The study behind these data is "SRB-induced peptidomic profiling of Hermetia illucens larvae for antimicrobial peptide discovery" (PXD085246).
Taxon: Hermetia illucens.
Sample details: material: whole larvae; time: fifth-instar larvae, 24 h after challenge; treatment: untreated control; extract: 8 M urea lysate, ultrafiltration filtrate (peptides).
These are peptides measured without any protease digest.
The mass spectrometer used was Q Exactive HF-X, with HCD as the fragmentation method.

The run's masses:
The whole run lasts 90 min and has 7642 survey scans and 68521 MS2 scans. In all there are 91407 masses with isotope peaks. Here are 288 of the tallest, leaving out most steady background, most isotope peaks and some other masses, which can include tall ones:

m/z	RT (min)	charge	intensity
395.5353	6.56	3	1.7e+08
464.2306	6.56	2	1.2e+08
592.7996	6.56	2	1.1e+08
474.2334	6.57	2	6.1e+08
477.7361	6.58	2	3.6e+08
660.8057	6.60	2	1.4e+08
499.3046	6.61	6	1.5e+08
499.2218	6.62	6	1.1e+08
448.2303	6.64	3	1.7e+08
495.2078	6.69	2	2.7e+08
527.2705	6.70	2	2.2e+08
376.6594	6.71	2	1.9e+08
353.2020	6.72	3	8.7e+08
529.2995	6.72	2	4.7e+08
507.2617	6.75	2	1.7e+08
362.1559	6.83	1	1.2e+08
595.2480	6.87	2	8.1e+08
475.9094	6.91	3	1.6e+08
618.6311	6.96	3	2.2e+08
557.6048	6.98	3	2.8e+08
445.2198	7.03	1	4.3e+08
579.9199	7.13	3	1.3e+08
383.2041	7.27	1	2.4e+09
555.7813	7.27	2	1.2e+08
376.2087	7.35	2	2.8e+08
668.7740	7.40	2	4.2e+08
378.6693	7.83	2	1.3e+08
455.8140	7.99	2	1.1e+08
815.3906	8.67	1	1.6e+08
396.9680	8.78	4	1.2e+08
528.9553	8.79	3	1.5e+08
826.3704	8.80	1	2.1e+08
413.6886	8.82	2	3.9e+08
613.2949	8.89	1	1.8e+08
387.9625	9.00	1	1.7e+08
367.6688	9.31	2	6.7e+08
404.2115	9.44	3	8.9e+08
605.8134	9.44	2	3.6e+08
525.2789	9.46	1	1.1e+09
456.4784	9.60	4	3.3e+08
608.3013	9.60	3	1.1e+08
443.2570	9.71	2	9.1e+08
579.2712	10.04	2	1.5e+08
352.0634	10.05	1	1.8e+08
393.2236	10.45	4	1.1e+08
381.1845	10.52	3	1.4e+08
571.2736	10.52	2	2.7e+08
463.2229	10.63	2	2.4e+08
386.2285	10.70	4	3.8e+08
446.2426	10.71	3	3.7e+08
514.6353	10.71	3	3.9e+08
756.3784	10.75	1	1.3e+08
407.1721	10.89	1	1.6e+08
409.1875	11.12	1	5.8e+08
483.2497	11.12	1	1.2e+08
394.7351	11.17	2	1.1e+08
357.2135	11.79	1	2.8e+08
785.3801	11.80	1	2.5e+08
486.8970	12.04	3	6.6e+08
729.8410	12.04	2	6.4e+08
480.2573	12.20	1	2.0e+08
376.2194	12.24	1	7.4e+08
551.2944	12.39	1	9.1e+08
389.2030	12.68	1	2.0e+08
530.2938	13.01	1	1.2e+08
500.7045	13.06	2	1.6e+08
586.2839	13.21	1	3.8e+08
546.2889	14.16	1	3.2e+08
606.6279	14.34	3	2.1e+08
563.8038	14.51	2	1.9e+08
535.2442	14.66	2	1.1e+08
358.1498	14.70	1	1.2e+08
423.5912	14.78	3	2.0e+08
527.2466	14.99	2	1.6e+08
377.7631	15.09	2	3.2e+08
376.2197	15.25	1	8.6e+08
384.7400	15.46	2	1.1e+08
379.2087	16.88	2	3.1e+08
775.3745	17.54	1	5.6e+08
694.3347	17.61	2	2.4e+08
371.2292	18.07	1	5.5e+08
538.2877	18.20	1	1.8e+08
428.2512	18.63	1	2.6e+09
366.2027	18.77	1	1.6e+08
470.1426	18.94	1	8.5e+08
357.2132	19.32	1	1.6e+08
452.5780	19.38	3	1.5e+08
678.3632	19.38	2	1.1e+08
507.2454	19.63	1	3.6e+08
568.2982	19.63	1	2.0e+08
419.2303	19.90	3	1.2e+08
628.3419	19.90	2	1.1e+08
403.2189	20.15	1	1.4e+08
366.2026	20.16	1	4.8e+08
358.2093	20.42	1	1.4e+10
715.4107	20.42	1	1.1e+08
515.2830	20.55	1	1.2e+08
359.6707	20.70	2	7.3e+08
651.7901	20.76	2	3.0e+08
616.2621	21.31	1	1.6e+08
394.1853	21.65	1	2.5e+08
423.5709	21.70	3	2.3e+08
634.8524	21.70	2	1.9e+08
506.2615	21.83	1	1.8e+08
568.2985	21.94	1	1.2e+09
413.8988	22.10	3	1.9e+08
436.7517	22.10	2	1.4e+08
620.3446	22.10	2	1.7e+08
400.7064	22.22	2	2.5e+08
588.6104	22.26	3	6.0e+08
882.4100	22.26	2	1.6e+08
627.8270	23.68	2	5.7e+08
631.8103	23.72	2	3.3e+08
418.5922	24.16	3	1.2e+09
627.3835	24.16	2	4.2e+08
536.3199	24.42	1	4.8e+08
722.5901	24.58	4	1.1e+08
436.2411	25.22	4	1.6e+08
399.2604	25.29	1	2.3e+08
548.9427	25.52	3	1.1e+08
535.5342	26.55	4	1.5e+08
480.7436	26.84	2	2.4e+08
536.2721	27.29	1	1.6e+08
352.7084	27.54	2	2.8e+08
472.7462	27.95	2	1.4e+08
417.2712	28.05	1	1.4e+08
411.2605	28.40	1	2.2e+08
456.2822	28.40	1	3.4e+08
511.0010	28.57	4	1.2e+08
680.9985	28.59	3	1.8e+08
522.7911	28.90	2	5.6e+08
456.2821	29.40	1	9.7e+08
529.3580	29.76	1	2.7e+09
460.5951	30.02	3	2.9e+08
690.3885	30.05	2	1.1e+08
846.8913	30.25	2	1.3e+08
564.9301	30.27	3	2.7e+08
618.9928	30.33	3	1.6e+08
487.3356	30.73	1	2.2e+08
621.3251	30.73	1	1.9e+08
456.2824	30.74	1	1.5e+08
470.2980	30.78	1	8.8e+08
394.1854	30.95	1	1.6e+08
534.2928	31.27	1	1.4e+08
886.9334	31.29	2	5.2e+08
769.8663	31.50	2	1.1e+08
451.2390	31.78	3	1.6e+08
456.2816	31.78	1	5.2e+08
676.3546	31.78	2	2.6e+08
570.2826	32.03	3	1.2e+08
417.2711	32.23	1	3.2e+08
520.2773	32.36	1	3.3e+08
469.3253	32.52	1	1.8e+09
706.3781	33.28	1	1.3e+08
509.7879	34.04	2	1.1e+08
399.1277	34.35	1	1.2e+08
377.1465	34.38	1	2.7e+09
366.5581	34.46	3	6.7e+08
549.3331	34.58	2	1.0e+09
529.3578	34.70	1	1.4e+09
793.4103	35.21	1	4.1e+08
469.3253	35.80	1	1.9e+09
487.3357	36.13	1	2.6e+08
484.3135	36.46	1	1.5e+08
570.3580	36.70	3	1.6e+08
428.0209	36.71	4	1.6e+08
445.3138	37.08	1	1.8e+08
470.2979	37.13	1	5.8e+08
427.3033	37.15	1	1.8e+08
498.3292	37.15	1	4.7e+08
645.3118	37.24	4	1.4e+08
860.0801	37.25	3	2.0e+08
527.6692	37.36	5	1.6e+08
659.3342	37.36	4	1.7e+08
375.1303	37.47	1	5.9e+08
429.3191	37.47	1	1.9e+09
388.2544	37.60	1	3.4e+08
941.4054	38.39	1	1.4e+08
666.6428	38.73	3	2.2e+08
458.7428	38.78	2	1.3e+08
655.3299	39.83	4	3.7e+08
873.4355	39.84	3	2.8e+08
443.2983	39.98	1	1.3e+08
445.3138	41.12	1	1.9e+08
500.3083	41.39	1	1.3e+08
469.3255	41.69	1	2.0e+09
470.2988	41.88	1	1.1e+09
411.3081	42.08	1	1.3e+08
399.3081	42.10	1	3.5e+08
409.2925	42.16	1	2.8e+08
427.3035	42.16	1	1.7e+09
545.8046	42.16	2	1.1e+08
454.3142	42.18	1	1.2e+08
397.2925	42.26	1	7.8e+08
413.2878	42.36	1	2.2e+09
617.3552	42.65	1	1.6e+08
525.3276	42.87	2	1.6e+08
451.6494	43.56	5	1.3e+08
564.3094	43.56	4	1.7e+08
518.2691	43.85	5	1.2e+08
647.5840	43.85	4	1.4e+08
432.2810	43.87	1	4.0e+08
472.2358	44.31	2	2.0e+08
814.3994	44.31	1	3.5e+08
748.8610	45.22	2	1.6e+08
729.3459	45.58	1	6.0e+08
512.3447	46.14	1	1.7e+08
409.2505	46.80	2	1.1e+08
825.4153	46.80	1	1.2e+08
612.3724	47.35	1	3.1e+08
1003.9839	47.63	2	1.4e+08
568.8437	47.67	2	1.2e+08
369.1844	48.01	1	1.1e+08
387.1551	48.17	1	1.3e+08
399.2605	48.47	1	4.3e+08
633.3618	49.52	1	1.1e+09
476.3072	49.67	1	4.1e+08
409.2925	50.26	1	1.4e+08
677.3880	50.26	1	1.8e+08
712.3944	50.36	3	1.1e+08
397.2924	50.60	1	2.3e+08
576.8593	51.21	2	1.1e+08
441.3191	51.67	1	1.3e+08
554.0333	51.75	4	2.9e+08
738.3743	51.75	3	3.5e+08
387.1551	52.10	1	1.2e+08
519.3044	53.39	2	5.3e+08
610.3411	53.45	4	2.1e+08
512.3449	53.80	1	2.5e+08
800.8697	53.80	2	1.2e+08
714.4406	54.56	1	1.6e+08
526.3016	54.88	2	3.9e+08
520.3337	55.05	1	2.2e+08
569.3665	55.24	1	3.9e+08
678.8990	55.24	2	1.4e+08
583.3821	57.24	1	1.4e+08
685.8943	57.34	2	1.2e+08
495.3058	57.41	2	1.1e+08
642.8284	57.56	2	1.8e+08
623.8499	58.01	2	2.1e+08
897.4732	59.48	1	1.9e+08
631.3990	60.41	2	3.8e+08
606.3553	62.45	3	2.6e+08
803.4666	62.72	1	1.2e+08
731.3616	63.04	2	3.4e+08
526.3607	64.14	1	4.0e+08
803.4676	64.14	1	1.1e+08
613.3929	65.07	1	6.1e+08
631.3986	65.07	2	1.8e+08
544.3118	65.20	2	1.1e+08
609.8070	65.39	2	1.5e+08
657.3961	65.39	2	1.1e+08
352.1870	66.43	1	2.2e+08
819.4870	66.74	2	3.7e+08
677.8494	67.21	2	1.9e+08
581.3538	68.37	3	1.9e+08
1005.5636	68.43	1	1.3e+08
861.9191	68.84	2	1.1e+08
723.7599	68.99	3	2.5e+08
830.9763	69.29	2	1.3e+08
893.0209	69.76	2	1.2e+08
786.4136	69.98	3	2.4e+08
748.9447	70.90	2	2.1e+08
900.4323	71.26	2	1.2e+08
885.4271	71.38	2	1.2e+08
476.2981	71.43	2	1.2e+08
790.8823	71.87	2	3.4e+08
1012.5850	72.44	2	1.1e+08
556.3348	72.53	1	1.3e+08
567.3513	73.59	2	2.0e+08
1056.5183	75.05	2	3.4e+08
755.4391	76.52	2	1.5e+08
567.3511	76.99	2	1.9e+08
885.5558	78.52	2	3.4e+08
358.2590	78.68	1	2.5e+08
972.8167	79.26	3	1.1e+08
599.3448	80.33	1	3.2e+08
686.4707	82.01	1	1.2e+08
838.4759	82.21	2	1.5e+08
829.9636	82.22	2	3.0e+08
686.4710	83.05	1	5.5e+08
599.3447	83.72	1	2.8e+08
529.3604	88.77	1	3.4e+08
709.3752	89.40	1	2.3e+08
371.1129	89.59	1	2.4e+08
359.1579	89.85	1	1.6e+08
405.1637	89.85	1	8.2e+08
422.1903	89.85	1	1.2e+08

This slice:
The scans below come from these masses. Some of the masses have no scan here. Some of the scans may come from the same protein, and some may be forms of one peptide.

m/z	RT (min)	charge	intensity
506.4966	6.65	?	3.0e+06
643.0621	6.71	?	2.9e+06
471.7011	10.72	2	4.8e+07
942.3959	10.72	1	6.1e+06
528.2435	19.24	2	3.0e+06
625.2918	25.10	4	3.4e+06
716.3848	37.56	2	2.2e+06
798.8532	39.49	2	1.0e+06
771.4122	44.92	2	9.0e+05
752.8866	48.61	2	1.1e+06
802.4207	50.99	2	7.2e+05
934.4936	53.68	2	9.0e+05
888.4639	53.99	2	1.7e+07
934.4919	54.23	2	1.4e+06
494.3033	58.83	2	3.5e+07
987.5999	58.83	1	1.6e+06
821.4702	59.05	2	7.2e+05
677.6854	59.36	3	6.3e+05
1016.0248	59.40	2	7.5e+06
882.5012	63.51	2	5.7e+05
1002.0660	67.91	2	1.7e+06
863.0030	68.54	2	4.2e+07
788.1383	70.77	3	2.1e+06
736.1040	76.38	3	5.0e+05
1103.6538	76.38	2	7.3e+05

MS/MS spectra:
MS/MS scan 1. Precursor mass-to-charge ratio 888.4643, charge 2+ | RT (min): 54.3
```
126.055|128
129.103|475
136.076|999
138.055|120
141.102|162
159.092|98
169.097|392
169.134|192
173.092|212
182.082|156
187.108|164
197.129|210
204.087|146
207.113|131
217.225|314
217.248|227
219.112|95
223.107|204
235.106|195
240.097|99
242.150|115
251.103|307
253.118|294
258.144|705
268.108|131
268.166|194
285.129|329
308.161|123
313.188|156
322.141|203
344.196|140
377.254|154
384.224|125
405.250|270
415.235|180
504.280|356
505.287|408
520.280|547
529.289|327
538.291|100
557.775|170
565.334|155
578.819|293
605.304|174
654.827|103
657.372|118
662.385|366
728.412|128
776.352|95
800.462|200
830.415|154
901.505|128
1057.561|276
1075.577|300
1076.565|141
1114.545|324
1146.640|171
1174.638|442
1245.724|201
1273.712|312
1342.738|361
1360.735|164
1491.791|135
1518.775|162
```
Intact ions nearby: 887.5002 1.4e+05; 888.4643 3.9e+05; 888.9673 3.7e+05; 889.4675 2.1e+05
Likeliest peptide: TAVARTSLTSSVVSYAY, 99%
Protein: Larval cuticle protein A2B (HERILL_LOCUS7067, A0A7R8UNM4)
Peak annotations: {"y1": 182.08, "y2": 253.12, "b2": 173.09, "b8": 800.46, "b9": 901.51, "b11": 1075.58, "b11++": 538.29, "b12": 1174.64, "b13": 1273.71, "b14": 1360.74, "y2-H2O": 235.11, "b11-H2O": 1057.56, "b11-H2O++": 529.29, "b12-H2O++": 578.82, "b14-H2O": 1342.74, "a12": 1146.64, "a13": 1245.72, "int(AVA)": 242.15, "int(SYA)": 322.14, "Y immonium": 136.08}

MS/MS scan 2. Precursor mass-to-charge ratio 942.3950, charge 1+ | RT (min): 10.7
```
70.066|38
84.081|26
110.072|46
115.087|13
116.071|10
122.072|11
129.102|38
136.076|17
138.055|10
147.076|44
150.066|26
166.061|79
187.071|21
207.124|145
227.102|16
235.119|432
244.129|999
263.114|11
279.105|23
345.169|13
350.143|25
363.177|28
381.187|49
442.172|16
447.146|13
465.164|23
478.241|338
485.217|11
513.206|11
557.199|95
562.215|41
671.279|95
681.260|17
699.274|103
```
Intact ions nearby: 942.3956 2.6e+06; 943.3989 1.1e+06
Likeliest peptide: GEYDPHPQ, 95%
Protein: Larval cuticle protein A2B (HERILL_LOCUS7067, A0A7R8UNM4)
Peak annotations: {"y1": 147.08, "y2": 244.13, "y3": 381.19, "y4": 478.24, "b2": 187.07, "b4": 465.16, "b5": 562.22, "b6": 699.27, "y3-H2O": 363.18, "b6-H2O": 681.26, "a6": 671.28, "int(PH-CO)": 207.12, "int(PH)": 235.12, "int(DPH)": 350.14, "int(YDPH)": 513.21, "P immonium": 70.07, "H immonium": 110.07, "Y immonium": 136.08}

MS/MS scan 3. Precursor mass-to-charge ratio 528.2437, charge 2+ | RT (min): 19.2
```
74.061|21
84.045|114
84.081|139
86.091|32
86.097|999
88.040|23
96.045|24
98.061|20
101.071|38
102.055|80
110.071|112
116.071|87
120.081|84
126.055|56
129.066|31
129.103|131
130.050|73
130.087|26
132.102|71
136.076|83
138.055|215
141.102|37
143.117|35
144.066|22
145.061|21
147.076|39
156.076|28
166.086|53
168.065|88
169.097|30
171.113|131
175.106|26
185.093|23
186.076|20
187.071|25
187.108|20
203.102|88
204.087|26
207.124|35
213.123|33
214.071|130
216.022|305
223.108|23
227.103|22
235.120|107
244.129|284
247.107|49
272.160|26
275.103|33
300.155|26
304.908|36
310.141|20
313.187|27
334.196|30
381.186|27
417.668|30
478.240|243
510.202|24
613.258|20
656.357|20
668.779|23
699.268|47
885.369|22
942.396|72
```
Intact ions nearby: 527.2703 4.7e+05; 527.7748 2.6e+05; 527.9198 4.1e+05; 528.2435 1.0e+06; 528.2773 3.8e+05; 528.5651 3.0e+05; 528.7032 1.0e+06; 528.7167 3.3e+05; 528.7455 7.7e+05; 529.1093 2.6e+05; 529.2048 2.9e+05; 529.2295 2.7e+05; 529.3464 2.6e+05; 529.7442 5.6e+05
Relative to scan 2, this peptide measures about 113.09 Da heavier. Shared peaks include scan 2's y1, y2, y3 and y4. Moved by the same mass: that scan's b2 to 300.16 (b3 here).
Likeliest peptide: IGEYDPHPQ, 99%
Protein: Larval cuticle protein A2B (HERILL_LOCUS7067, A0A7R8UNM4)
Peak annotations: {"y1": 147.08, "y2": 244.13, "y3": 381.19, "y4": 478.24, "y7": 885.37, "y8": 942.40, "b2": 171.11, "b3": 300.16, "y1-H2O": 129.07, "y1-NH3": 130.05, "y2-NH3": 227.10, "a2": 143.12, "a3": 272.16, "int(GE)": 187.07, "int(PH-CO)": 207.12, "int(PH)": 235.12, "E-H2O immonium": 84.05, "L/I immonium": 86.10, "D immonium": 88.04, "Q immonium": 101.07, "E immonium": 102.06, "H immonium": 110.07, "Y immonium": 136.08}

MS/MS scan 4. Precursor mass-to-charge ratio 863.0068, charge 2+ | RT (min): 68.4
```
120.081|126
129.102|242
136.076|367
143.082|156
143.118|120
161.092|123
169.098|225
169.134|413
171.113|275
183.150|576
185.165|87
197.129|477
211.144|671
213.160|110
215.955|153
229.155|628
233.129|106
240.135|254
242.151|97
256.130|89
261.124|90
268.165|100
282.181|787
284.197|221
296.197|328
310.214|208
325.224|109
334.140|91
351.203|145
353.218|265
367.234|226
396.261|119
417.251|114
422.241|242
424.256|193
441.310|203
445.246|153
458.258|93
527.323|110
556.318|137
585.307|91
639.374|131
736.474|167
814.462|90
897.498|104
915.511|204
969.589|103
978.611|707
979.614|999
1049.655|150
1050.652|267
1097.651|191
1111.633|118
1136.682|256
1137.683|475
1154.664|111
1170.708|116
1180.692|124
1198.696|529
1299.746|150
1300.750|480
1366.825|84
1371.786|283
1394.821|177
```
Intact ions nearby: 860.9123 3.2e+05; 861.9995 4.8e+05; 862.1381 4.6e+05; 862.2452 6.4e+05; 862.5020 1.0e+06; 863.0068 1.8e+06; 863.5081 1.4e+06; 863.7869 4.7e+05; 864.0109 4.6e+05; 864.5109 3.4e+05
Likeliest peptide: GLLPVARVYGATPVVAAA, 90%
Protein: Larval cuticle protein A2B (HERILL_LOCUS7067, A0A7R8UNM4)
Peak annotations: {"y2": 161.09, "y6": 527.32, "b2": 171.11, "b3": 284.20, "b9": 969.59, "b11": 1097.65, "b12": 1198.70, "b14": 1394.82, "y2-H2O": 143.08, "b12-H2O": 1180.69, "b13-H2O++": 639.37, "a2": 143.12, "a12": 1170.71, "a14": 1366.83, "Y immonium": 136.08}

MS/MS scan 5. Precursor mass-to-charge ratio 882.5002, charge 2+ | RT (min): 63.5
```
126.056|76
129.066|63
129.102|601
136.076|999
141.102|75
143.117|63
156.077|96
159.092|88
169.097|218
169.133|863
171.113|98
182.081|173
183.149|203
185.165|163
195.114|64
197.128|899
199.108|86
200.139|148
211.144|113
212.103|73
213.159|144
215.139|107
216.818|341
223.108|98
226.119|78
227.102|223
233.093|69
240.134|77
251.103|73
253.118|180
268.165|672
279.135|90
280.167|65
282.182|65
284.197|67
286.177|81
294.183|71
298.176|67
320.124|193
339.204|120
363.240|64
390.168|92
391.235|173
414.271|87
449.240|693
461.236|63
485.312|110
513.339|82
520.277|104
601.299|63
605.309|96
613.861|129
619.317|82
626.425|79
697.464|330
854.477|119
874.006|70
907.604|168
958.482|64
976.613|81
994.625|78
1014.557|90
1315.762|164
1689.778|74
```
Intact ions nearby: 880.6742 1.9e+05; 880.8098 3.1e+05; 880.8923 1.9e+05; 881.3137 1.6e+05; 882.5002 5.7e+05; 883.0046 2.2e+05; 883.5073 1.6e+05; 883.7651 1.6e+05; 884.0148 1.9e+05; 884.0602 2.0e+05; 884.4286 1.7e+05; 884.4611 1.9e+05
Likeliest peptide: IVAKTIAPISYSAPVAY, 99%
Protein: Larval cuticle protein A2B (HERILL_LOCUS7067, A0A7R8UNM4)
Peak annotations: {"y1": 182.08, "y2": 253.12, "y4": 449.24, "y5": 520.28, "b2": 213.16, "b3": 284.20, "b5": 513.34, "b6": 626.43, "b7": 697.46, "b9": 907.60, "b10": 994.63, "b13": 1315.76, "b10-H2O": 976.61, "b12-H2O++": 613.86, "a2": 185.17, "int(APV)": 268.17, "int(PIS-H2O)": 280.17, "int(IAP)": 282.18, "int(TIA)": 286.18, "int(PIS)": 298.18, "int(APVA)": 339.20, "int(AKTI)": 414.27, "Y immonium": 136.08}

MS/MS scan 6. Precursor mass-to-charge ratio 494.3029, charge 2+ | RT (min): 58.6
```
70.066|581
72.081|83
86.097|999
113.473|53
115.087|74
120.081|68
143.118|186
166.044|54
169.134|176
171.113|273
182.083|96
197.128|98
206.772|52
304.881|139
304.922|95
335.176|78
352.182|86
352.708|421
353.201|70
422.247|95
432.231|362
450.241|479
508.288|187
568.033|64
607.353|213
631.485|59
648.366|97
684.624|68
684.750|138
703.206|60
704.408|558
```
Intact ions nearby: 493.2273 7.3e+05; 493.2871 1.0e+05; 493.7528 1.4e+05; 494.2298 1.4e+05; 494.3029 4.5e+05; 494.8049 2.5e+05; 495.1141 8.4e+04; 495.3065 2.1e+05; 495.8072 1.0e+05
Likeliest peptide: GLLPVARVY, 99%
Protein: Larval cuticle protein A2B (HERILL_LOCUS7067, A0A7R8UNM4)
Peak annotations: {"y1": 182.08, "y4": 508.29, "y5": 607.35, "y6": 704.41, "y6++": 352.71, "b2": 171.11, "a2": 143.12, "int(PV-CO)": 169.13, "int(PV)": 197.13, "P immonium": 70.07, "V immonium": 72.08, "L/I immonium": 86.10}

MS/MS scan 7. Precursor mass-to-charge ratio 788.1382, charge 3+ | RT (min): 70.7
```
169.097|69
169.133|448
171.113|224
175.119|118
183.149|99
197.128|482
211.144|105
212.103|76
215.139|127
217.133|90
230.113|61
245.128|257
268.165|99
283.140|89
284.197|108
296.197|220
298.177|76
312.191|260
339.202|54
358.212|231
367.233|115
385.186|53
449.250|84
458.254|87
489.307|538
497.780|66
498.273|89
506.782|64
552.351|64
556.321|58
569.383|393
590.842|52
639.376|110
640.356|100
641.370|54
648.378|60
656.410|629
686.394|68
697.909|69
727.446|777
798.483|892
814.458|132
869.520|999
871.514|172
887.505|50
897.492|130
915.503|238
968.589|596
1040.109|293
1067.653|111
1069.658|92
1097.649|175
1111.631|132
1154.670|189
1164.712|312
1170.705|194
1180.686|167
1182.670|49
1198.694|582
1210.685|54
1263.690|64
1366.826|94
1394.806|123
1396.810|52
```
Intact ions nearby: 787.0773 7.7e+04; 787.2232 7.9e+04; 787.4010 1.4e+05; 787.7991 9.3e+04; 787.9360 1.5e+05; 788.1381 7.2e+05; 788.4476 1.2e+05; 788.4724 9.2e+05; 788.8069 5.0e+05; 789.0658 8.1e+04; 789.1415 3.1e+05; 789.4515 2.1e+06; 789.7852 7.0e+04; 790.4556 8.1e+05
Compared with scan 4, the neutral mass is about 637.39 Da heavier. Recurring here: scan 4's b2, b3, b11, b12 and b14. Shifted by that mass: scan 4's y2 to 798.48 (y8 here), y6 to 1164.71 (y12 here).
Likeliest peptide: GLLPVARVYGATPVVAAASPLLAR, 99%
Protein: Larval cuticle protein A2B (HERILL_LOCUS7067, A0A7R8UNM4)
Peak annotations: {"y1": 175.12, "y5": 569.38, "y6": 656.41, "y7": 727.45, "y8": 798.48, "y9": 869.52, "y10": 968.59, "y11": 1067.65, "y12": 1164.71, "y21++": 1040.11, "b2": 171.11, "b3": 284.20, "b11": 1097.65, "b12": 1198.69, "b13++": 648.38, "b14": 1394.81, "b14++": 697.91, "y5-NH3": 552.35, "b12-H2O": 1180.69, "b12-H2O++": 590.84, "a11": 1069.66, "a12": 1170.71, "a14": 1366.83, "int(PV-CO)": 169.13, "int(LP-CO)": 183.15, "int(PV)": 197.13, "int(LP)": 211.14, "int(GAT-H2O)": 212.10, "int(GAT)": 230.11, "int(PVA)": 268.17, "int(PVV)": 296.20, "int(TPV)": 298.18, "int(PVVA)": 367.23, "int(PVARVY)": 686.39}

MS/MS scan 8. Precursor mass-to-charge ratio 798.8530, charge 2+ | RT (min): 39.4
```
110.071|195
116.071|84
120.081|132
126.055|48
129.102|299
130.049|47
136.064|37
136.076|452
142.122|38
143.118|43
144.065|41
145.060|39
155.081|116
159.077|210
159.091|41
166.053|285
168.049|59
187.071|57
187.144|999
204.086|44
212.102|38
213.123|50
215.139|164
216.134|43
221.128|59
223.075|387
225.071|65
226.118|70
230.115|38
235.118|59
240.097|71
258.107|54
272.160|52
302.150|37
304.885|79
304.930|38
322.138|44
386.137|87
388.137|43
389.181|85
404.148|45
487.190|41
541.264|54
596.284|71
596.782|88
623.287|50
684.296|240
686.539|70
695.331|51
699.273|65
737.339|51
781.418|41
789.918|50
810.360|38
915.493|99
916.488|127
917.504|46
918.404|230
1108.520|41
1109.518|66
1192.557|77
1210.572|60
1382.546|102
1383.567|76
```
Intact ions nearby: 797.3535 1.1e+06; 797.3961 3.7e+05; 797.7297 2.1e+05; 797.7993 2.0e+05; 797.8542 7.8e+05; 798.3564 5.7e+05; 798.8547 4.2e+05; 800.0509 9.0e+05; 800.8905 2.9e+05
Likeliest peptide: TIGEYDPHPQYNY, 90%
Protein: Larval cuticle protein A2B (HERILL_LOCUS7067, A0A7R8UNM4)
Peak annotations: {"y5": 684.30, "y7": 918.40, "y11": 1382.55, "b2": 215.14, "b3": 272.16, "a2": 187.14, "int(PQY)": 389.18, "int(PHPQY)": 623.29, "int(PHPQYN)": 737.34, "H immonium": 110.07, "Y immonium": 136.08}

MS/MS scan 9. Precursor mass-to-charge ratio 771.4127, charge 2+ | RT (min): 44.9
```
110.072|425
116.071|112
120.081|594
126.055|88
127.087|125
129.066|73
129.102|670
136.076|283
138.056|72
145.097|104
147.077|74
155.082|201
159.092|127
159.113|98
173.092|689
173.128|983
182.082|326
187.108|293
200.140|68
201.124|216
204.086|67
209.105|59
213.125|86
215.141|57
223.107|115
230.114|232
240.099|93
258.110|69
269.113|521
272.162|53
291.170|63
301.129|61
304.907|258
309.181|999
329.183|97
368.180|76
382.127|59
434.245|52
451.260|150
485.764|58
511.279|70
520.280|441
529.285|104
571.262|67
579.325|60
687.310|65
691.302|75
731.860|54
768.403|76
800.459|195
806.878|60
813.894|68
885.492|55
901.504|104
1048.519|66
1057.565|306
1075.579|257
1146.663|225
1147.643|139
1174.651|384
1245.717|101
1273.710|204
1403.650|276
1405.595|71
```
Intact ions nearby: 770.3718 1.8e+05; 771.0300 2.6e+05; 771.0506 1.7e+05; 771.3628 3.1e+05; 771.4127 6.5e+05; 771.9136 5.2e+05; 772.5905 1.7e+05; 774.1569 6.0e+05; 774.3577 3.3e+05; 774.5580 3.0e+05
Compared with scan 1, the neutral mass is about 234.10 Da lighter. Recurring here: that scan's b2, b8, b9, b11, b12, b13 and y1.
Likeliest peptide: TAVARTSLTSSVVSY, 99%
Protein: Larval cuticle protein A2B (HERILL_LOCUS7067, A0A7R8UNM4)
Peak annotations: {"y1": 182.08, "y2": 269.11, "y3": 368.18, "b2": 173.09, "b3": 272.16, "b8": 800.46, "b9": 901.50, "b9++": 451.26, "b11": 1075.58, "b12": 1174.65, "b13": 1273.71, "b2-H2O": 155.08, "b10-H2O++": 485.76, "b11-H2O": 1057.57, "b11-H2O++": 529.29, "a2": 145.10, "a13": 1245.72, "Y immonium": 136.08}

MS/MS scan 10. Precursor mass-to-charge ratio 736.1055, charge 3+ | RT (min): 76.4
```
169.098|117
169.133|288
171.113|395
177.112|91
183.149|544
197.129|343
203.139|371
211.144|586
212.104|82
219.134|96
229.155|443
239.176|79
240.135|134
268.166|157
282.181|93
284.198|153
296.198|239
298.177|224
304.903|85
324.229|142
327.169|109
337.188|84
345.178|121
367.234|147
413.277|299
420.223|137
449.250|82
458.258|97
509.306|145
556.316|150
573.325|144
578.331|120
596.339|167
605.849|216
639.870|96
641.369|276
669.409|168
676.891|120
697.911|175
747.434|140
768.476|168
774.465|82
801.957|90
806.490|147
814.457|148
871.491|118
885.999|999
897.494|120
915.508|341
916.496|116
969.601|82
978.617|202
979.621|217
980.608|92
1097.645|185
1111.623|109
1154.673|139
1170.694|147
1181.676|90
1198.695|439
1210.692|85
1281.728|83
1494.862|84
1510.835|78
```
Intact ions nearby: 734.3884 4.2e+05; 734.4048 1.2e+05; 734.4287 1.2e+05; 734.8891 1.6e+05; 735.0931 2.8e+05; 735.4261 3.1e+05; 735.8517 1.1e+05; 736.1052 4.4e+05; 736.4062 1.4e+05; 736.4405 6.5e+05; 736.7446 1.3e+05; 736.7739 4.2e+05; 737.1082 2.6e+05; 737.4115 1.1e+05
Compared with scan 7, the neutral mass is about 156.10 Da lighter. Recurring here: that scan's b2, b3, b11, b12 and b14++. Moved by the same mass: that scan's y5 to 413.28 (y4 here).
Likeliest peptide: GLLPVARVYGATPVVAAASPLLA, 90%
Protein: Larval cuticle protein A2B (HERILL_LOCUS7067, A0A7R8UNM4)
Peak annotations: {"y2": 203.14, "y4": 413.28, "b2": 171.11, "b3": 284.20, "b11": 1097.65, "b12": 1198.70, "b14++": 697.91, "b12-NH3": 1181.68, "b13-NH3++": 639.87, "a12": 1170.69, "int(PVA)": 268.17, "int(PVV)": 296.20, "int(TPV)": 298.18, "int(LLP)": 324.23, "int(GATP)": 327.17, "int(PVVA)": 367.23, "int(PVVAAA)": 509.31}

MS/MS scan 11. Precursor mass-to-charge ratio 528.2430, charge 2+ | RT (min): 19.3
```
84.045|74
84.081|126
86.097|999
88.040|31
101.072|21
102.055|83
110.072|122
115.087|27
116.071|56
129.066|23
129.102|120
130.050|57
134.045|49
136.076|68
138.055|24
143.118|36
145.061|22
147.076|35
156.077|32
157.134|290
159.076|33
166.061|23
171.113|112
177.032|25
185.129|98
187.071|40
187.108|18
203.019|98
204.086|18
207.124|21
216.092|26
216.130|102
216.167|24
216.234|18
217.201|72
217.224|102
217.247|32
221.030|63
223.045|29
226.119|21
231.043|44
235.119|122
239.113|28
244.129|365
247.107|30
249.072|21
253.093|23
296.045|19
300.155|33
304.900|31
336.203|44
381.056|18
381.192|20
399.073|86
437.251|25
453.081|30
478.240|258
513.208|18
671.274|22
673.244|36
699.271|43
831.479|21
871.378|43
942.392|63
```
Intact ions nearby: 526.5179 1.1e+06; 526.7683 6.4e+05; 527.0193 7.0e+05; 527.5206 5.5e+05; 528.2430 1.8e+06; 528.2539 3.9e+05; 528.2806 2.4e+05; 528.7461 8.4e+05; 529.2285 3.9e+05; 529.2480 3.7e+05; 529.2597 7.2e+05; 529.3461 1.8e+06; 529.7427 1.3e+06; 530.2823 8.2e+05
The same precursor as scan 3 and at about the same time. Recurring here: that scan's b2, b3, y1, y2, y3, y4 and y8.
Likeliest peptide: IGEYDPHPQ, 99%
Protein: Larval cuticle protein A2B (HERILL_LOCUS7067, A0A7R8UNM4)
Peak annotations: {"y1": 147.08, "y2": 244.13, "y3": 381.19, "y4": 478.24, "y8": 942.39, "b2": 171.11, "b3": 300.16, "y1-H2O": 129.07, "y1-NH3": 130.05, "y2-H2O": 226.12, "a2": 143.12, "int(GE-CO)": 159.08, "int(GE)": 187.07, "int(PH-CO)": 207.12, "int(PH)": 235.12, "int(YDPH)": 513.21, "E-H2O immonium": 84.05, "L/I immonium": 86.10, "D immonium": 88.04, "Q immonium": 101.07, "E immonium": 102.06, "H immonium": 110.07, "Y immonium": 136.08}

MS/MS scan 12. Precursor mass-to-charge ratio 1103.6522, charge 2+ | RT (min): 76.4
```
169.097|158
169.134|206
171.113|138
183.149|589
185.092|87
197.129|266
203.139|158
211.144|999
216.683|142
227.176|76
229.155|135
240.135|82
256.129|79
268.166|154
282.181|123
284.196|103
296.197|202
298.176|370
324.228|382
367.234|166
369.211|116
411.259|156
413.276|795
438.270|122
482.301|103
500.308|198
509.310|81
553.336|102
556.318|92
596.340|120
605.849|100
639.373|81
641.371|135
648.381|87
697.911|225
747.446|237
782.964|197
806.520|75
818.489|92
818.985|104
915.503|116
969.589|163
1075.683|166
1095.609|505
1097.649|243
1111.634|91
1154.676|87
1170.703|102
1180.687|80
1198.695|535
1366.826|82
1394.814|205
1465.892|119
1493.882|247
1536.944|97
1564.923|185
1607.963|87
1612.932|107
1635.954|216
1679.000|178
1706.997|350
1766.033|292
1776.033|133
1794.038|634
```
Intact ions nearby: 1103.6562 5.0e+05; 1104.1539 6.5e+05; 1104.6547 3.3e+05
The same neutral mass as scan 10, at another charge and at about the same time. The peaks in common include scan 10's b2, b3, b11, b12, b14++, y2 and y4.
Likeliest peptide: GLLPVARVYGATPVVAAASPLLA, 99%
Protein: Larval cuticle protein A2B (HERILL_LOCUS7067, A0A7R8UNM4)
Peak annotations: {"y2": 203.14, "y4": 413.28, "y5": 500.31, "y13": 1180.69, "b2": 171.11, "b3": 284.20, "b8": 806.52, "b9": 969.59, "b11": 1097.65, "b12": 1198.70, "b13++": 648.38, "b14": 1394.81, "b14++": 697.91, "b15": 1493.88, "b15++": 747.45, "b16": 1564.92, "b16++": 782.96, "b17": 1635.95, "b17++": 818.49, "b18": 1707.00, "b19": 1794.04, "y5-H2O": 482.30, "y6-H2O": 553.34, "b13-H2O++": 639.37, "a12": 1170.70, "a14": 1366.83, "a15": 1465.89, "a17": 1607.96, "a18": 1679.00, "a19": 1766.03, "int(PV-CO)": 169.13, "int(LP-CO)": 183.15, "int(SP)": 185.09, "int(PV)": 197.13, "int(LP)": 211.14, "int(LL)": 227.18, "int(ASP)": 256.13, "int(PVA)": 268.17, "int(PVV)": 296.20, "int(TPV)": 298.18, "int(LLP)": 324.23, "int(PVVA)": 367.23, "int(ATPV)": 369.21, "int(SPLL)": 411.26, "int(PVVAA)": 438.27, "int(PVVAAA)": 509.31, "b17++ isotope": 818.99}

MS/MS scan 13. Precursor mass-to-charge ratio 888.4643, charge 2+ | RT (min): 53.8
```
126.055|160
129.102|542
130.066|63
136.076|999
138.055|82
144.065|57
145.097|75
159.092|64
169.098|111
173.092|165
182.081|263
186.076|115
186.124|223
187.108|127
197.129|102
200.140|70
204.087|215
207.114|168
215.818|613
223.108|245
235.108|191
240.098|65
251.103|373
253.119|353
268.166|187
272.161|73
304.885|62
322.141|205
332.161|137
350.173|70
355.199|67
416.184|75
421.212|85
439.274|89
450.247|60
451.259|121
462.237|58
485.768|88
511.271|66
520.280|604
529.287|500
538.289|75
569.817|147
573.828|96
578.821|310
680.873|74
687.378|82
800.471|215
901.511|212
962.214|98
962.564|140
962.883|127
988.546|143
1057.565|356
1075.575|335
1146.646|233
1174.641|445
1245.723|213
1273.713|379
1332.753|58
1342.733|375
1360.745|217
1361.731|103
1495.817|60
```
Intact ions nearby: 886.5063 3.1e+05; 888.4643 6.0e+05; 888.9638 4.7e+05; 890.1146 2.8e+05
The same precursor as scan 1. Recurring here: that scan's b9, b11, b11++, b12, b13, b14, y1 and y2.
Likeliest peptide: TAVARTSLTSSVVSYAY, 99%
Protein: Larval cuticle protein A2B (HERILL_LOCUS7067, A0A7R8UNM4)
Peak annotations: {"y1": 182.08, "y2": 253.12, "y3": 416.18, "b2": 173.09, "b3": 272.16, "b7": 687.38, "b8": 800.47, "b9": 901.51, "b9++": 451.26, "b10": 988.55, "b11": 1075.58, "b11++": 538.29, "b12": 1174.64, "b13": 1273.71, "b14": 1360.75, "b14++": 680.87, "y2-H2O": 235.11, "b10-H2O++": 485.77, "b11-H2O": 1057.57, "b11-H2O++": 529.29, "b12-H2O++": 578.82, "b14-H2O": 1342.73, "a2": 145.10, "a12": 1146.65, "a13": 1245.72, "a14": 1332.75, "int(SV-H2O)": 169.10, "int(SV)": 187.11, "int(SY-CO)": 223.11, "int(SY)": 251.10, "int(SYA)": 322.14, "int(VSY-H2O)": 332.16, "int(VSY)": 350.17, "int(VSYA)": 421.21, "Y immonium": 136.08}

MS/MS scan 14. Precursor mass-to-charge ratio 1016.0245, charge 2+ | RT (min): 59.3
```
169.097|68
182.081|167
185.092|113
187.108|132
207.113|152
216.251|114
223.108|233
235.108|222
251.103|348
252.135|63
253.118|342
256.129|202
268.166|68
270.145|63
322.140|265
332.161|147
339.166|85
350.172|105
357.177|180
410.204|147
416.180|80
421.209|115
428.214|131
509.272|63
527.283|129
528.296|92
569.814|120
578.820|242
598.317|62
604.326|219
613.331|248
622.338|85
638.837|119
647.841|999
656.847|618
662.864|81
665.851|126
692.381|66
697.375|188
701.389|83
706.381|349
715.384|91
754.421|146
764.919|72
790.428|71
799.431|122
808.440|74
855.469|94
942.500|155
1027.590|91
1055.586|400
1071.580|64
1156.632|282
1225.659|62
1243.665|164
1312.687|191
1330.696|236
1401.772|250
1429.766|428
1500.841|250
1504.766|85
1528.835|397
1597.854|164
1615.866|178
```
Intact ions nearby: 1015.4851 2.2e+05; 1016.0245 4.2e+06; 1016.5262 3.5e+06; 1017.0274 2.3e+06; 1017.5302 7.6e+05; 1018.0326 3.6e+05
Relative to scan 1, this peptide measures about 255.12 Da heavier. The peaks in common include that scan's y1 and y2. Moved by the same mass, divided by the ion's charge: that scan's b2 to 428.21 (b5 here), b8 to 1055.59 (b11 here), b9 to 1156.63 (b12 here), b11 to 1330.70 (b14 here), b11++ to 665.85 (b14++ here).
Likeliest peptide: SPATAVARTSLTSSVVSYAY, 99%
Protein: Larval cuticle protein A2B (HERILL_LOCUS7067, A0A7R8UNM4)
Peak annotations: {"y1": 182.08, "y2": 253.12, "y3": 416.18, "y14": 1504.77, "b2": 185.09, "b3": 256.13, "b4": 357.18, "b5": 428.21, "b6": 527.28, "b7": 598.32, "b8": 754.42, "b9": 855.47, "b10": 942.50, "b11": 1055.59, "b11++": 528.30, "b12": 1156.63, "b12++": 578.82, "b13": 1243.67, "b13++": 622.34, "b14": 1330.70, "b14++": 665.85, "b15": 1429.77, "b15++": 715.38, "b16": 1528.84, "b16++": 764.92, "b17": 1615.87, "b17++": 808.44, "y2-H2O": 235.11, "b4-H2O": 339.17, "b5-H2O": 410.20, "b6-H2O": 509.27, "b12-H2O++": 569.81, "b13-H2O": 1225.66, "b13-H2O++": 613.33, "b14-H2O": 1312.69, "b14-H2O++": 656.85, "b15-H2O++": 706.38, "b17-H2O": 1597.85, "b17-H2O++": 799.43, "a11": 1027.59, "a15": 1401.77, "a16": 1500.84, "int(PA)": 169.10, "int(SV)": 187.11, "int(SY-CO)": 223.11, "int(SY)": 251.10, "int(PAT-H2O)": 252.14, "int(PAT)": 270.15, "int(SYA)": 322.14, "int(VSY-H2O)": 332.16, "int(VSY)": 350.17, "int(VSYA)": 421.21}

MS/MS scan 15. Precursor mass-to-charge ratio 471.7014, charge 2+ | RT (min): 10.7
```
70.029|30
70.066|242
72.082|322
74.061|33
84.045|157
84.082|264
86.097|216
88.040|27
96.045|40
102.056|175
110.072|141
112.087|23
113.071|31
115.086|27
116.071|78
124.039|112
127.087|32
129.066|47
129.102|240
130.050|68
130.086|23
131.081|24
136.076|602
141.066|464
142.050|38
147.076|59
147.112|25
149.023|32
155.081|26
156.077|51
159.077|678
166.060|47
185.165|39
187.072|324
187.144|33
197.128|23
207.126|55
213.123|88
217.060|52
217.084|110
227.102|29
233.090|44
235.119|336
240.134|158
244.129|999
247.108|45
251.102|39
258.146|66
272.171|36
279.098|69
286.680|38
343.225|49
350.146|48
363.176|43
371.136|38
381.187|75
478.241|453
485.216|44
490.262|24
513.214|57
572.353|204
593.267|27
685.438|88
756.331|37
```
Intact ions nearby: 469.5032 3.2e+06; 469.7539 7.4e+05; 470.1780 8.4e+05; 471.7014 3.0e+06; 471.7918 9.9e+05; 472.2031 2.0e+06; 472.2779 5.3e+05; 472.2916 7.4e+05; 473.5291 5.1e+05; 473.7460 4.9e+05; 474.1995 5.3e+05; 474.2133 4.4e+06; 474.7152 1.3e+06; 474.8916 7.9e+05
Same neutral mass as scan 2, at another charge and at about the same time. Shared peaks include that scan's b2, y1, y2, y3 and y4.
Likeliest peptide: GEYDPHPQ, 98%
Protein: Larval cuticle protein A2B (HERILL_LOCUS7067, A0A7R8UNM4)
Peak annotations: {"y1": 147.08, "y2": 244.13, "y3": 381.19, "y4": 478.24, "y5": 593.27, "y6": 756.33, "b2": 187.07, "y1-H2O": 129.07, "y1-NH3": 130.05, "y2-NH3": 227.10, "y3-H2O": 363.18, "a2": 159.08, "int(PH-CO)": 207.13, "int(PH)": 235.12, "int(YD-CO)": 251.10, "int(YD)": 279.10, "int(DPH)": 350.15, "P immonium": 70.07, "E-H2O immonium": 84.05, "D immonium": 88.04, "E immonium": 102.06, "H immonium": 110.07, "Y immonium": 136.08}

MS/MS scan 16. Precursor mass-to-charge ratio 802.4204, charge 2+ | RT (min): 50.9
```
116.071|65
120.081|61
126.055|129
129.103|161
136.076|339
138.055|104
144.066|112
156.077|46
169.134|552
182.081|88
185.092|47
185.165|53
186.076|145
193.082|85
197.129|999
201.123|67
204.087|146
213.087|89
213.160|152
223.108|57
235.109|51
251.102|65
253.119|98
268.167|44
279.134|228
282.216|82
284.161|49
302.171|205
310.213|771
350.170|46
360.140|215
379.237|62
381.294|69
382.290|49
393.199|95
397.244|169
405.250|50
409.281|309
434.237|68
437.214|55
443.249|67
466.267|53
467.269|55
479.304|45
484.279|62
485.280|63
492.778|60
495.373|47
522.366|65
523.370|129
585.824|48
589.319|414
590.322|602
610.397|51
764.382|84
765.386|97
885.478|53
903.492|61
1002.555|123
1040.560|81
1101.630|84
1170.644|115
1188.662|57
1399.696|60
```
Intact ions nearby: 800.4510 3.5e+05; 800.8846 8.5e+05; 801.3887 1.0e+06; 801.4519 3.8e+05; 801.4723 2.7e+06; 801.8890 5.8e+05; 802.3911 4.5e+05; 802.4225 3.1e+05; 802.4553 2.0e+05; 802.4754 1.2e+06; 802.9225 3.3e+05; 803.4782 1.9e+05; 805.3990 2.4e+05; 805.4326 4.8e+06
Compared with scan 1, this peptide measures about 172.09 Da lighter. The peaks in common include that scan's y1 and y2. Shifted by that mass: that scan's b11 to 903.49 (b9 here), b12 to 1002.56 (b10 here), b13 to 1101.63 (b11 here), b14 to 1188.66 (b12 here).
Likeliest peptide: VARTSLTSSVVSYAY, 90%
Protein: Larval cuticle protein A2B (HERILL_LOCUS7067, A0A7R8UNM4)
Peak annotations: {"y1": 182.08, "y2": 253.12, "b9": 903.49, "b10": 1002.56, "b11": 1101.63, "b12": 1188.66, "y2-H2O": 235.11, "b9-H2O": 885.48, "b10-H2O++": 492.78, "b12-H2O": 1170.64, "b12-H2O++": 585.82, "Y immonium": 136.08}

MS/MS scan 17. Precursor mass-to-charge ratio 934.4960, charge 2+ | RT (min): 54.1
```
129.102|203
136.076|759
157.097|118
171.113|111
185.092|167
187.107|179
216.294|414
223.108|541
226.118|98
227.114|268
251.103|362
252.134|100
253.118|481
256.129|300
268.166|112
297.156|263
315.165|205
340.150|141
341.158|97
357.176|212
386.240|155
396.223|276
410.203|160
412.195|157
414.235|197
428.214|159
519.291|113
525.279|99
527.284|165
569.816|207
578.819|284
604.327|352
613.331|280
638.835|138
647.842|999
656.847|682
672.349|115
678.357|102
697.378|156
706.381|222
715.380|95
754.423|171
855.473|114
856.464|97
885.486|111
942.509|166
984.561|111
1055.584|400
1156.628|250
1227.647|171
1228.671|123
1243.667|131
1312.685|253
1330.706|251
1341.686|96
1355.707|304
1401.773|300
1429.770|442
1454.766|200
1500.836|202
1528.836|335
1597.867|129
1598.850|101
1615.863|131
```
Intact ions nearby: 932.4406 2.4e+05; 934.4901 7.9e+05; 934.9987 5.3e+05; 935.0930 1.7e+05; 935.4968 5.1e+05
Relative to scan 14, the neutral mass is about 163.06 Da lighter. The peaks in common include scan 14's b12, b12++, b13, b14, b15, b15++, b16 and b17. Shifted by that mass: that scan's y3 to 253.12 (y2 here), y14 to 1341.69 (y13 here).
Likeliest peptide: SPATAVARTSLTSSVVSYA, 99%
Protein: Larval cuticle protein A2B (HERILL_LOCUS7067, A0A7R8UNM4)
Peak annotations: {"y2": 253.12, "y3": 340.15, "y13": 1341.69, "b2": 185.09, "b3": 256.13, "b4": 357.18, "b5": 428.21, "b6": 527.28, "b8": 754.42, "b9": 855.47, "b10": 942.51, "b11": 1055.58, "b12": 1156.63, "b12++": 578.82, "b13": 1243.67, "b14": 1330.71, "b15": 1429.77, "b15++": 715.38, "b16": 1528.84, "b17": 1615.86, "b5-H2O": 410.20, "b11-H2O++": 519.29, "b12-H2O++": 569.82, "b13-H2O++": 613.33, "b14-H2O": 1312.69, "b14-H2O++": 656.85, "b15-H2O++": 706.38, "b17-H2O": 1597.87, "b17-NH3": 1598.85, "a2": 157.10, "a15": 1401.77, "a16": 1500.84, "int(AV)": 171.11, "int(SV)": 187.11, "int(SY-CO)": 223.11, "int(SY)": 251.10, "Y immonium": 136.08}

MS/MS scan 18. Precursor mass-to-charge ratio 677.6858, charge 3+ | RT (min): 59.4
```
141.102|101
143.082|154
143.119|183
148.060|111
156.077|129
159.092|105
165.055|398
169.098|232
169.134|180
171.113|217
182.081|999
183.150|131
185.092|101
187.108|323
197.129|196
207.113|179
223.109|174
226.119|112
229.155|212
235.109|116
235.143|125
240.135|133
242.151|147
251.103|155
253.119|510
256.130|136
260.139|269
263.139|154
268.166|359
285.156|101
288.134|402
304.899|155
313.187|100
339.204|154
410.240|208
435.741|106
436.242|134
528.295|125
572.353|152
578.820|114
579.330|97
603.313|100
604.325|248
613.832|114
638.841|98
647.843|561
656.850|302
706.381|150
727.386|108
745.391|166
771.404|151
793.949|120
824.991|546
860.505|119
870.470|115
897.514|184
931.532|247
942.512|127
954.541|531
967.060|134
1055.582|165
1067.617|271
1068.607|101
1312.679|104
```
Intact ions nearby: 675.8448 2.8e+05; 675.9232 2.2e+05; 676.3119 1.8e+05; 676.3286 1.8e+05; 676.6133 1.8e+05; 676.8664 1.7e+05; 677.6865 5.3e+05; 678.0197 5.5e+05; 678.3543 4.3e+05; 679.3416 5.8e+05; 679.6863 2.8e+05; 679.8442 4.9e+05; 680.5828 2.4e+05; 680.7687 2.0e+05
The same neutral mass as scan 14, in a different charge state and at about the same time. Shared peaks include that scan's b2, b3, b10, b11, b11++, b12++, y1 and y2.
Likeliest peptide: SPATAVARTSLTSSVVSYAY, 90%
Protein: Larval cuticle protein A2B (HERILL_LOCUS7067, A0A7R8UNM4)
Peak annotations: {"y1": 182.08, "y2": 253.12, "b2": 185.09, "b3": 256.13, "b10": 942.51, "b11": 1055.58, "b11++": 528.30, "b12++": 578.82, "y2-H2O": 235.11, "b13-NH3++": 613.83, "b14-H2O": 1312.68, "b14-H2O++": 656.85, "b15-H2O++": 706.38, "int(AVA)": 242.15}

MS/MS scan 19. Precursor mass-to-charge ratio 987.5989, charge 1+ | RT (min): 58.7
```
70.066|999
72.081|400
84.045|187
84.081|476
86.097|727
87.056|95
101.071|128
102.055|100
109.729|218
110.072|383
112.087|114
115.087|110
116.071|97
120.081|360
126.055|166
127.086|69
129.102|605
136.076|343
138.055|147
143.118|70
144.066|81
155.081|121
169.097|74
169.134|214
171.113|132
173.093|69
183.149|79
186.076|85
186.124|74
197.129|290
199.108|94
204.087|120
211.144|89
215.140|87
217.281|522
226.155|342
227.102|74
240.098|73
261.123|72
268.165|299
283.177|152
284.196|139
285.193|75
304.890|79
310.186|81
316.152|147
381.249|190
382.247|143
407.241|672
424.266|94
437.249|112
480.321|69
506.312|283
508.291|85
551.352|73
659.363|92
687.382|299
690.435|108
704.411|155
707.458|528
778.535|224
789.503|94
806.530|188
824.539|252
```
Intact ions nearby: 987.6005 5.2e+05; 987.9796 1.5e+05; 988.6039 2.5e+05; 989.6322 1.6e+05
The same neutral mass as scan 6, in a different charge state and at about the same time. Recurring here: that scan's b2, y4 and y6.
Likeliest peptide: GLLPVARVY, 99%
Protein: Larval cuticle protein A2B (HERILL_LOCUS7067, A0A7R8UNM4)
Peak annotations: {"y3": 437.25, "y4": 508.29, "y6": 704.41, "b2": 171.11, "b3": 284.20, "b4": 381.25, "b5": 480.32, "b6": 551.35, "b7": 707.46, "b8": 806.53, "y6-NH3": 687.38, "b7-NH3": 690.44, "b8-NH3": 789.50, "a2": 143.12, "a8": 778.54, "int(PVA)": 268.17, "int(PVAR)": 424.27, "P immonium": 70.07, "V immonium": 72.08, "L/I immonium": 86.10, "R-NH3 immonium": 112.09, "Y immonium": 136.08}

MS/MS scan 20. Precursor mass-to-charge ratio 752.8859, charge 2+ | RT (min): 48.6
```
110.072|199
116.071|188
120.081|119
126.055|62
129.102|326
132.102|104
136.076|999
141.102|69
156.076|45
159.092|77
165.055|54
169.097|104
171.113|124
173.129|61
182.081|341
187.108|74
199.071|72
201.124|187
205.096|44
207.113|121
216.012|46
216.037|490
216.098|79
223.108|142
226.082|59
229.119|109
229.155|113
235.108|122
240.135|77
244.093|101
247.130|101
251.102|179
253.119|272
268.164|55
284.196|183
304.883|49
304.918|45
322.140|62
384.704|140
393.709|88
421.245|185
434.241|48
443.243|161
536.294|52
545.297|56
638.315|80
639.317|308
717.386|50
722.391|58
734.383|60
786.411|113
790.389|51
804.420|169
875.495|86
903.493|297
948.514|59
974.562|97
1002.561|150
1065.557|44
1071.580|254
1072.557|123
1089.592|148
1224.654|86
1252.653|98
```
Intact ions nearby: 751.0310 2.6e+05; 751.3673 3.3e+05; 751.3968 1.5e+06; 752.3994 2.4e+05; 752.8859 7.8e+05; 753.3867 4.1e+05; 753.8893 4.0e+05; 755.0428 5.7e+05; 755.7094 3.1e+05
Against scan 16, this peptide measures about 99.07 Da lighter. The peaks in common include that scan's y1 and y2. Shifted by that mass: that scan's b9 to 804.42 (b8 here), b10 to 903.49 (b9 here), b11 to 1002.56 (b10 here), b12 to 1089.59 (b11 here).
Likeliest peptide: ARTSLTSSVVSYAY, 99%
Protein: Larval cuticle protein A2B (HERILL_LOCUS7067, A0A7R8UNM4)
Peak annotations: {"y1": 182.08, "y2": 253.12, "b7": 717.39, "b8": 804.42, "b9": 903.49, "b10": 1002.56, "b11": 1089.59, "b11++": 545.30, "b12": 1252.65, "y2-H2O": 235.11, "b8-H2O": 786.41, "b8-H2O++": 393.71, "b9-H2O++": 443.24, "b11-H2O": 1071.58, "b11-NH3": 1072.56, "b11-H2O++": 536.29, "a9": 875.50, "a10": 974.56, "a12": 1224.65, "int(SYA)": 322.14, "Y immonium": 136.08}

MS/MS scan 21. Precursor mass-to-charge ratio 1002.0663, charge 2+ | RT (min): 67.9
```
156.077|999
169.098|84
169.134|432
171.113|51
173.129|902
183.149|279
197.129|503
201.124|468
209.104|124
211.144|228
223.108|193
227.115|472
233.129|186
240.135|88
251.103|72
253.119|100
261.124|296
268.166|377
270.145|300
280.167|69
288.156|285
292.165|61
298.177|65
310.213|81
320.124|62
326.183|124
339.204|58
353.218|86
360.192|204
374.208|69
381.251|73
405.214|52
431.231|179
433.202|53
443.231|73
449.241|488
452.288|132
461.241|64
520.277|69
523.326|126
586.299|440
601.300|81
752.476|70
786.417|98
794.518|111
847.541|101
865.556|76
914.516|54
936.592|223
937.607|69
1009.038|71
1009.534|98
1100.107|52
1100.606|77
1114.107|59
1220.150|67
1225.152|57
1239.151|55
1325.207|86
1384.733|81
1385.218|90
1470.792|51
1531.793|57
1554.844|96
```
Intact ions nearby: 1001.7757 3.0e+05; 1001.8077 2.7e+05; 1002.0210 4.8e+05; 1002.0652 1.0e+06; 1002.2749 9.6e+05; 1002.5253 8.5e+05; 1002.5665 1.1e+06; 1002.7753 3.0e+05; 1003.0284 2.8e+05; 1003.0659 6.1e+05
Against scan 5, the neutral mass is about 239.13 Da heavier. Shared peaks include scan 5's y2, y4 and y5. Moved by the same mass: scan 5's b2 to 452.29 (b5 here), b3 to 523.33 (b6 here), b5 to 752.48 (b8 here), b6 to 865.56 (b9 here), b7 to 936.59 (b10 here).
Likeliest peptide: AAPIVAKTIAPISYSAPVAY, 90%
Protein: Larval cuticle protein A2B (HERILL_LOCUS7067, A0A7R8UNM4)
Peak annotations: {"y2": 253.12, "y4": 449.24, "y5": 520.28, "b3": 240.14, "b4": 353.22, "b5": 452.29, "b6": 523.33, "b8": 752.48, "b9": 865.56, "b10": 936.59, "y4-H2O": 431.23, "b9-H2O": 847.54}

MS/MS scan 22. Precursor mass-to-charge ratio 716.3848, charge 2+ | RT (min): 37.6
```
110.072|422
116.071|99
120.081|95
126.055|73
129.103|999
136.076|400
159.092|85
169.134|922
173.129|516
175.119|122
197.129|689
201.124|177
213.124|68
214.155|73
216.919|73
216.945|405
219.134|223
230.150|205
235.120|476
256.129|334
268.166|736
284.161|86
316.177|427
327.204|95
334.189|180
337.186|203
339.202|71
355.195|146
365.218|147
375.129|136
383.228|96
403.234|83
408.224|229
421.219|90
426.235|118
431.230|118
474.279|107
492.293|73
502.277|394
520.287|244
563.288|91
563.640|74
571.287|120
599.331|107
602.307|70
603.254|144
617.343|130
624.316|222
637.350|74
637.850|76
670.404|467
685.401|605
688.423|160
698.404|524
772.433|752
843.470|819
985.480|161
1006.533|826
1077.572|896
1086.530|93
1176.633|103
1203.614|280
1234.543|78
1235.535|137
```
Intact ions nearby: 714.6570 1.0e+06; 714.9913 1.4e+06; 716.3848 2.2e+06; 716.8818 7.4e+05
Likeliest peptide: SAPVAYASPATAVAR, 99%
Protein: Larval cuticle protein A2B (HERILL_LOCUS7067, A0A7R8UNM4)
Peak annotations: {"y1": 175.12, "y7": 685.40, "y8": 772.43, "y9": 843.47, "y10": 1006.53, "y11": 1077.57, "y12": 1176.63, "y13++": 637.35, "b3": 256.13, "b4": 355.20, "b5": 426.24, "b4-H2O": 337.19, "b5-H2O": 408.22, "b6-H2O": 571.29, "a4": 327.20, "int(APV)": 268.17, "int(APVA)": 339.20, "int(PVAY)": 431.23, "Y immonium": 136.08, "y13++ isotope": 637.85}

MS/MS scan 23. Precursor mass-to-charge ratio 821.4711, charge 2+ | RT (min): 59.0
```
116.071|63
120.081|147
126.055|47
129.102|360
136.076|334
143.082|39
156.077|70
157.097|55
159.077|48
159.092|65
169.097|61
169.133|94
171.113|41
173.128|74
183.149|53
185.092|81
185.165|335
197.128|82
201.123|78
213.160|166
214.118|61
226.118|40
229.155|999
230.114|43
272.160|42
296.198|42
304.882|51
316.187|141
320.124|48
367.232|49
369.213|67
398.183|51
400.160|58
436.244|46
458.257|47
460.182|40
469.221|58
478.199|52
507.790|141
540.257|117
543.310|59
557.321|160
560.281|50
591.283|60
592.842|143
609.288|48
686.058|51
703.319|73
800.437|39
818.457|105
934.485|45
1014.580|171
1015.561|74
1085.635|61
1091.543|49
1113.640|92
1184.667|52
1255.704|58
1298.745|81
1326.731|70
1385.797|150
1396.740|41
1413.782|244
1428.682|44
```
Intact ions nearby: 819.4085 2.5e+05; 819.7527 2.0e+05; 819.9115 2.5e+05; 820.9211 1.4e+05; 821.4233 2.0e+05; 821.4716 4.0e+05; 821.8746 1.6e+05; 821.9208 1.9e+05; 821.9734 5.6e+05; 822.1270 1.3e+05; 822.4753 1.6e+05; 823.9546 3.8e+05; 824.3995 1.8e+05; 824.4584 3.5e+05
Likeliest peptide: VARVYGATPVVAAASPL, 99%
Protein: Larval cuticle protein A2B (HERILL_LOCUS7067, A0A7R8UNM4)
Peak annotations: {"y2": 229.16, "y3": 316.19, "y5": 458.26, "b2": 171.11, "b8": 818.46, "b10": 1014.58, "b10++": 507.79, "b11": 1113.64, "b11++": 557.32, "b12": 1184.67, "b12++": 592.84, "b13": 1255.70, "b14": 1326.73, "b15": 1413.78, "y4-H2O": 369.21, "b8-H2O": 800.44, "b15-NH3": 1396.74, "a15": 1385.80, "int(AA)": 143.08, "int(SP-CO)": 157.10, "int(AS)": 159.08, "int(PV-CO)": 169.13, "int(SP)": 185.09, "int(PV)": 197.13, "int(AAA)": 214.12, "int(GAT)": 230.11, "int(PVV)": 296.20, "int(PVVA)": 367.23, "Y immonium": 136.08}

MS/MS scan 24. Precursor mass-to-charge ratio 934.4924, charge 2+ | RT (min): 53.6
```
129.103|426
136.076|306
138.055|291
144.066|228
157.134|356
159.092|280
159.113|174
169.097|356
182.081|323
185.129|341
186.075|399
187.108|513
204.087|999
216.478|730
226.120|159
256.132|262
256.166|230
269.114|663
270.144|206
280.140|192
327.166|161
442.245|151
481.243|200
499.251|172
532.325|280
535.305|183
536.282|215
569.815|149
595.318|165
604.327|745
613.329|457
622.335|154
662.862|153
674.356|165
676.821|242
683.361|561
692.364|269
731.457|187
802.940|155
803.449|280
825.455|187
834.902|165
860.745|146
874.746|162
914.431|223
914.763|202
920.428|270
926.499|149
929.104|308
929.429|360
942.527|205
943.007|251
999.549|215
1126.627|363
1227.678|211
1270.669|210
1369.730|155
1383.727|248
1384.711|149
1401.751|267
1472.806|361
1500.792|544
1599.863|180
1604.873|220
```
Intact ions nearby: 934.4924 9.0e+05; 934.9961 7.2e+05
Relative to scan 9, the neutral mass is about 326.16 Da heavier. Recurring here: that scan's y1 and y2. Moved by the same mass: scan 9's b2 to 499.25 (b6 here), b8 to 1126.63 (b12 here), b9 to 1227.68 (b13 here), b11 to 1401.75 (b15 here), b12 to 1500.79 (b16 here).
Likeliest peptide: ASPATAVARTSLTSSVVSY, 99%
Protein: Larval cuticle protein A2B (HERILL_LOCUS7067, A0A7R8UNM4)
Peak annotations: {"y1": 182.08, "y2": 269.11, "y12": 1270.67, "y13": 1369.73, "b3": 256.13, "b4": 327.17, "b6": 499.25, "b9": 825.46, "b10": 926.50, "b12": 1126.63, "b13": 1227.68, "b15": 1401.75, "b16": 1500.79, "b17": 1599.86, "y5-H2O": 536.28, "b6-H2O": 481.24, "b15-H2O": 1383.73, "b15-NH3": 1384.71, "b15-H2O++": 692.36, "a16": 1472.81, "int(PAT)": 270.14, "Y immonium": 136.08}

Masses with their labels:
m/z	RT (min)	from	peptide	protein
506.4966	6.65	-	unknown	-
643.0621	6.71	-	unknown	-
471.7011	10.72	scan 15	GEYDPHPQ	Larval cuticle protein A2B (A0A7R8UNM4)
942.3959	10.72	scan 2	GEYDPHPQ	Larval cuticle protein A2B (A0A7R8UNM4)
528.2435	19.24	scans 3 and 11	IGEYDPHPQ	Larval cuticle protein A2B (A0A7R8UNM4)
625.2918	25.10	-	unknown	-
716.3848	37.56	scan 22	SAPVAYASPATAVAR	Larval cuticle protein A2B (A0A7R8UNM4)
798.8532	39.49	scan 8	TIGEYDPHPQYNY	Larval cuticle protein A2B (A0A7R8UNM4)
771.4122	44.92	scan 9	TAVARTSLTSSVVSY	Larval cuticle protein A2B (A0A7R8UNM4)
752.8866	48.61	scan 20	ARTSLTSSVVSYAY	Larval cuticle protein A2B (A0A7R8UNM4)
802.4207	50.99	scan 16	VARTSLTSSVVSYAY	Larval cuticle protein A2B (A0A7R8UNM4)
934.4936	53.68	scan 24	ASPATAVARTSLTSSVVSY	Larval cuticle protein A2B (A0A7R8UNM4)
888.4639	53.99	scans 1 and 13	TAVARTSLTSSVVSYAY	Larval cuticle protein A2B (A0A7R8UNM4)
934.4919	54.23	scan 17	SPATAVARTSLTSSVVSYA	Larval cuticle protein A2B (A0A7R8UNM4)
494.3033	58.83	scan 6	GLLPVARVY	Larval cuticle protein A2B (A0A7R8UNM4)
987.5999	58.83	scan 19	GLLPVARVY	Larval cuticle protein A2B (A0A7R8UNM4)
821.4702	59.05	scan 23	VARVYGATPVVAAASPL	Larval cuticle protein A2B (A0A7R8UNM4)
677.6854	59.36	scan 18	SPATAVARTSLTSSVVSYAY	Larval cuticle protein A2B (A0A7R8UNM4)
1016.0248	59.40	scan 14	SPATAVARTSLTSSVVSYAY	Larval cuticle protein A2B (A0A7R8UNM4)
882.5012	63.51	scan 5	IVAKTIAPISYSAPVAY	Larval cuticle protein A2B (A0A7R8UNM4)
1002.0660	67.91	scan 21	AAPIVAKTIAPISYSAPVAY	Larval cuticle protein A2B (A0A7R8UNM4)
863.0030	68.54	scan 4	GLLPVARVYGATPVVAAA	Larval cuticle protein A2B (A0A7R8UNM4)
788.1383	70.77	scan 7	GLLPVARVYGATPVVAAASPLLAR	Larval cuticle protein A2B (A0A7R8UNM4)
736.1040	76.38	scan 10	GLLPVARVYGATPVVAAASPLLA	Larval cuticle protein A2B (A0A7R8UNM4)
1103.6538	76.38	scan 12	GLLPVARVYGATPVVAAASPLLA	Larval cuticle protein A2B (A0A7R8UNM4)

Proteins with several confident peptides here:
- Scans 1, 2, 3, 4, 5, 6, 7, 8, 9, 10, 11, 12, 13, 14, 15, 16, 17, 18, 19, 20, 21, 22, 23 and 24: 18 peptides of Larval cuticle protein A2B (HERILL_LOCUS7067, A0A7R8UNM4). These scans cover residues 18-54 and 136-176 of its 176 residues.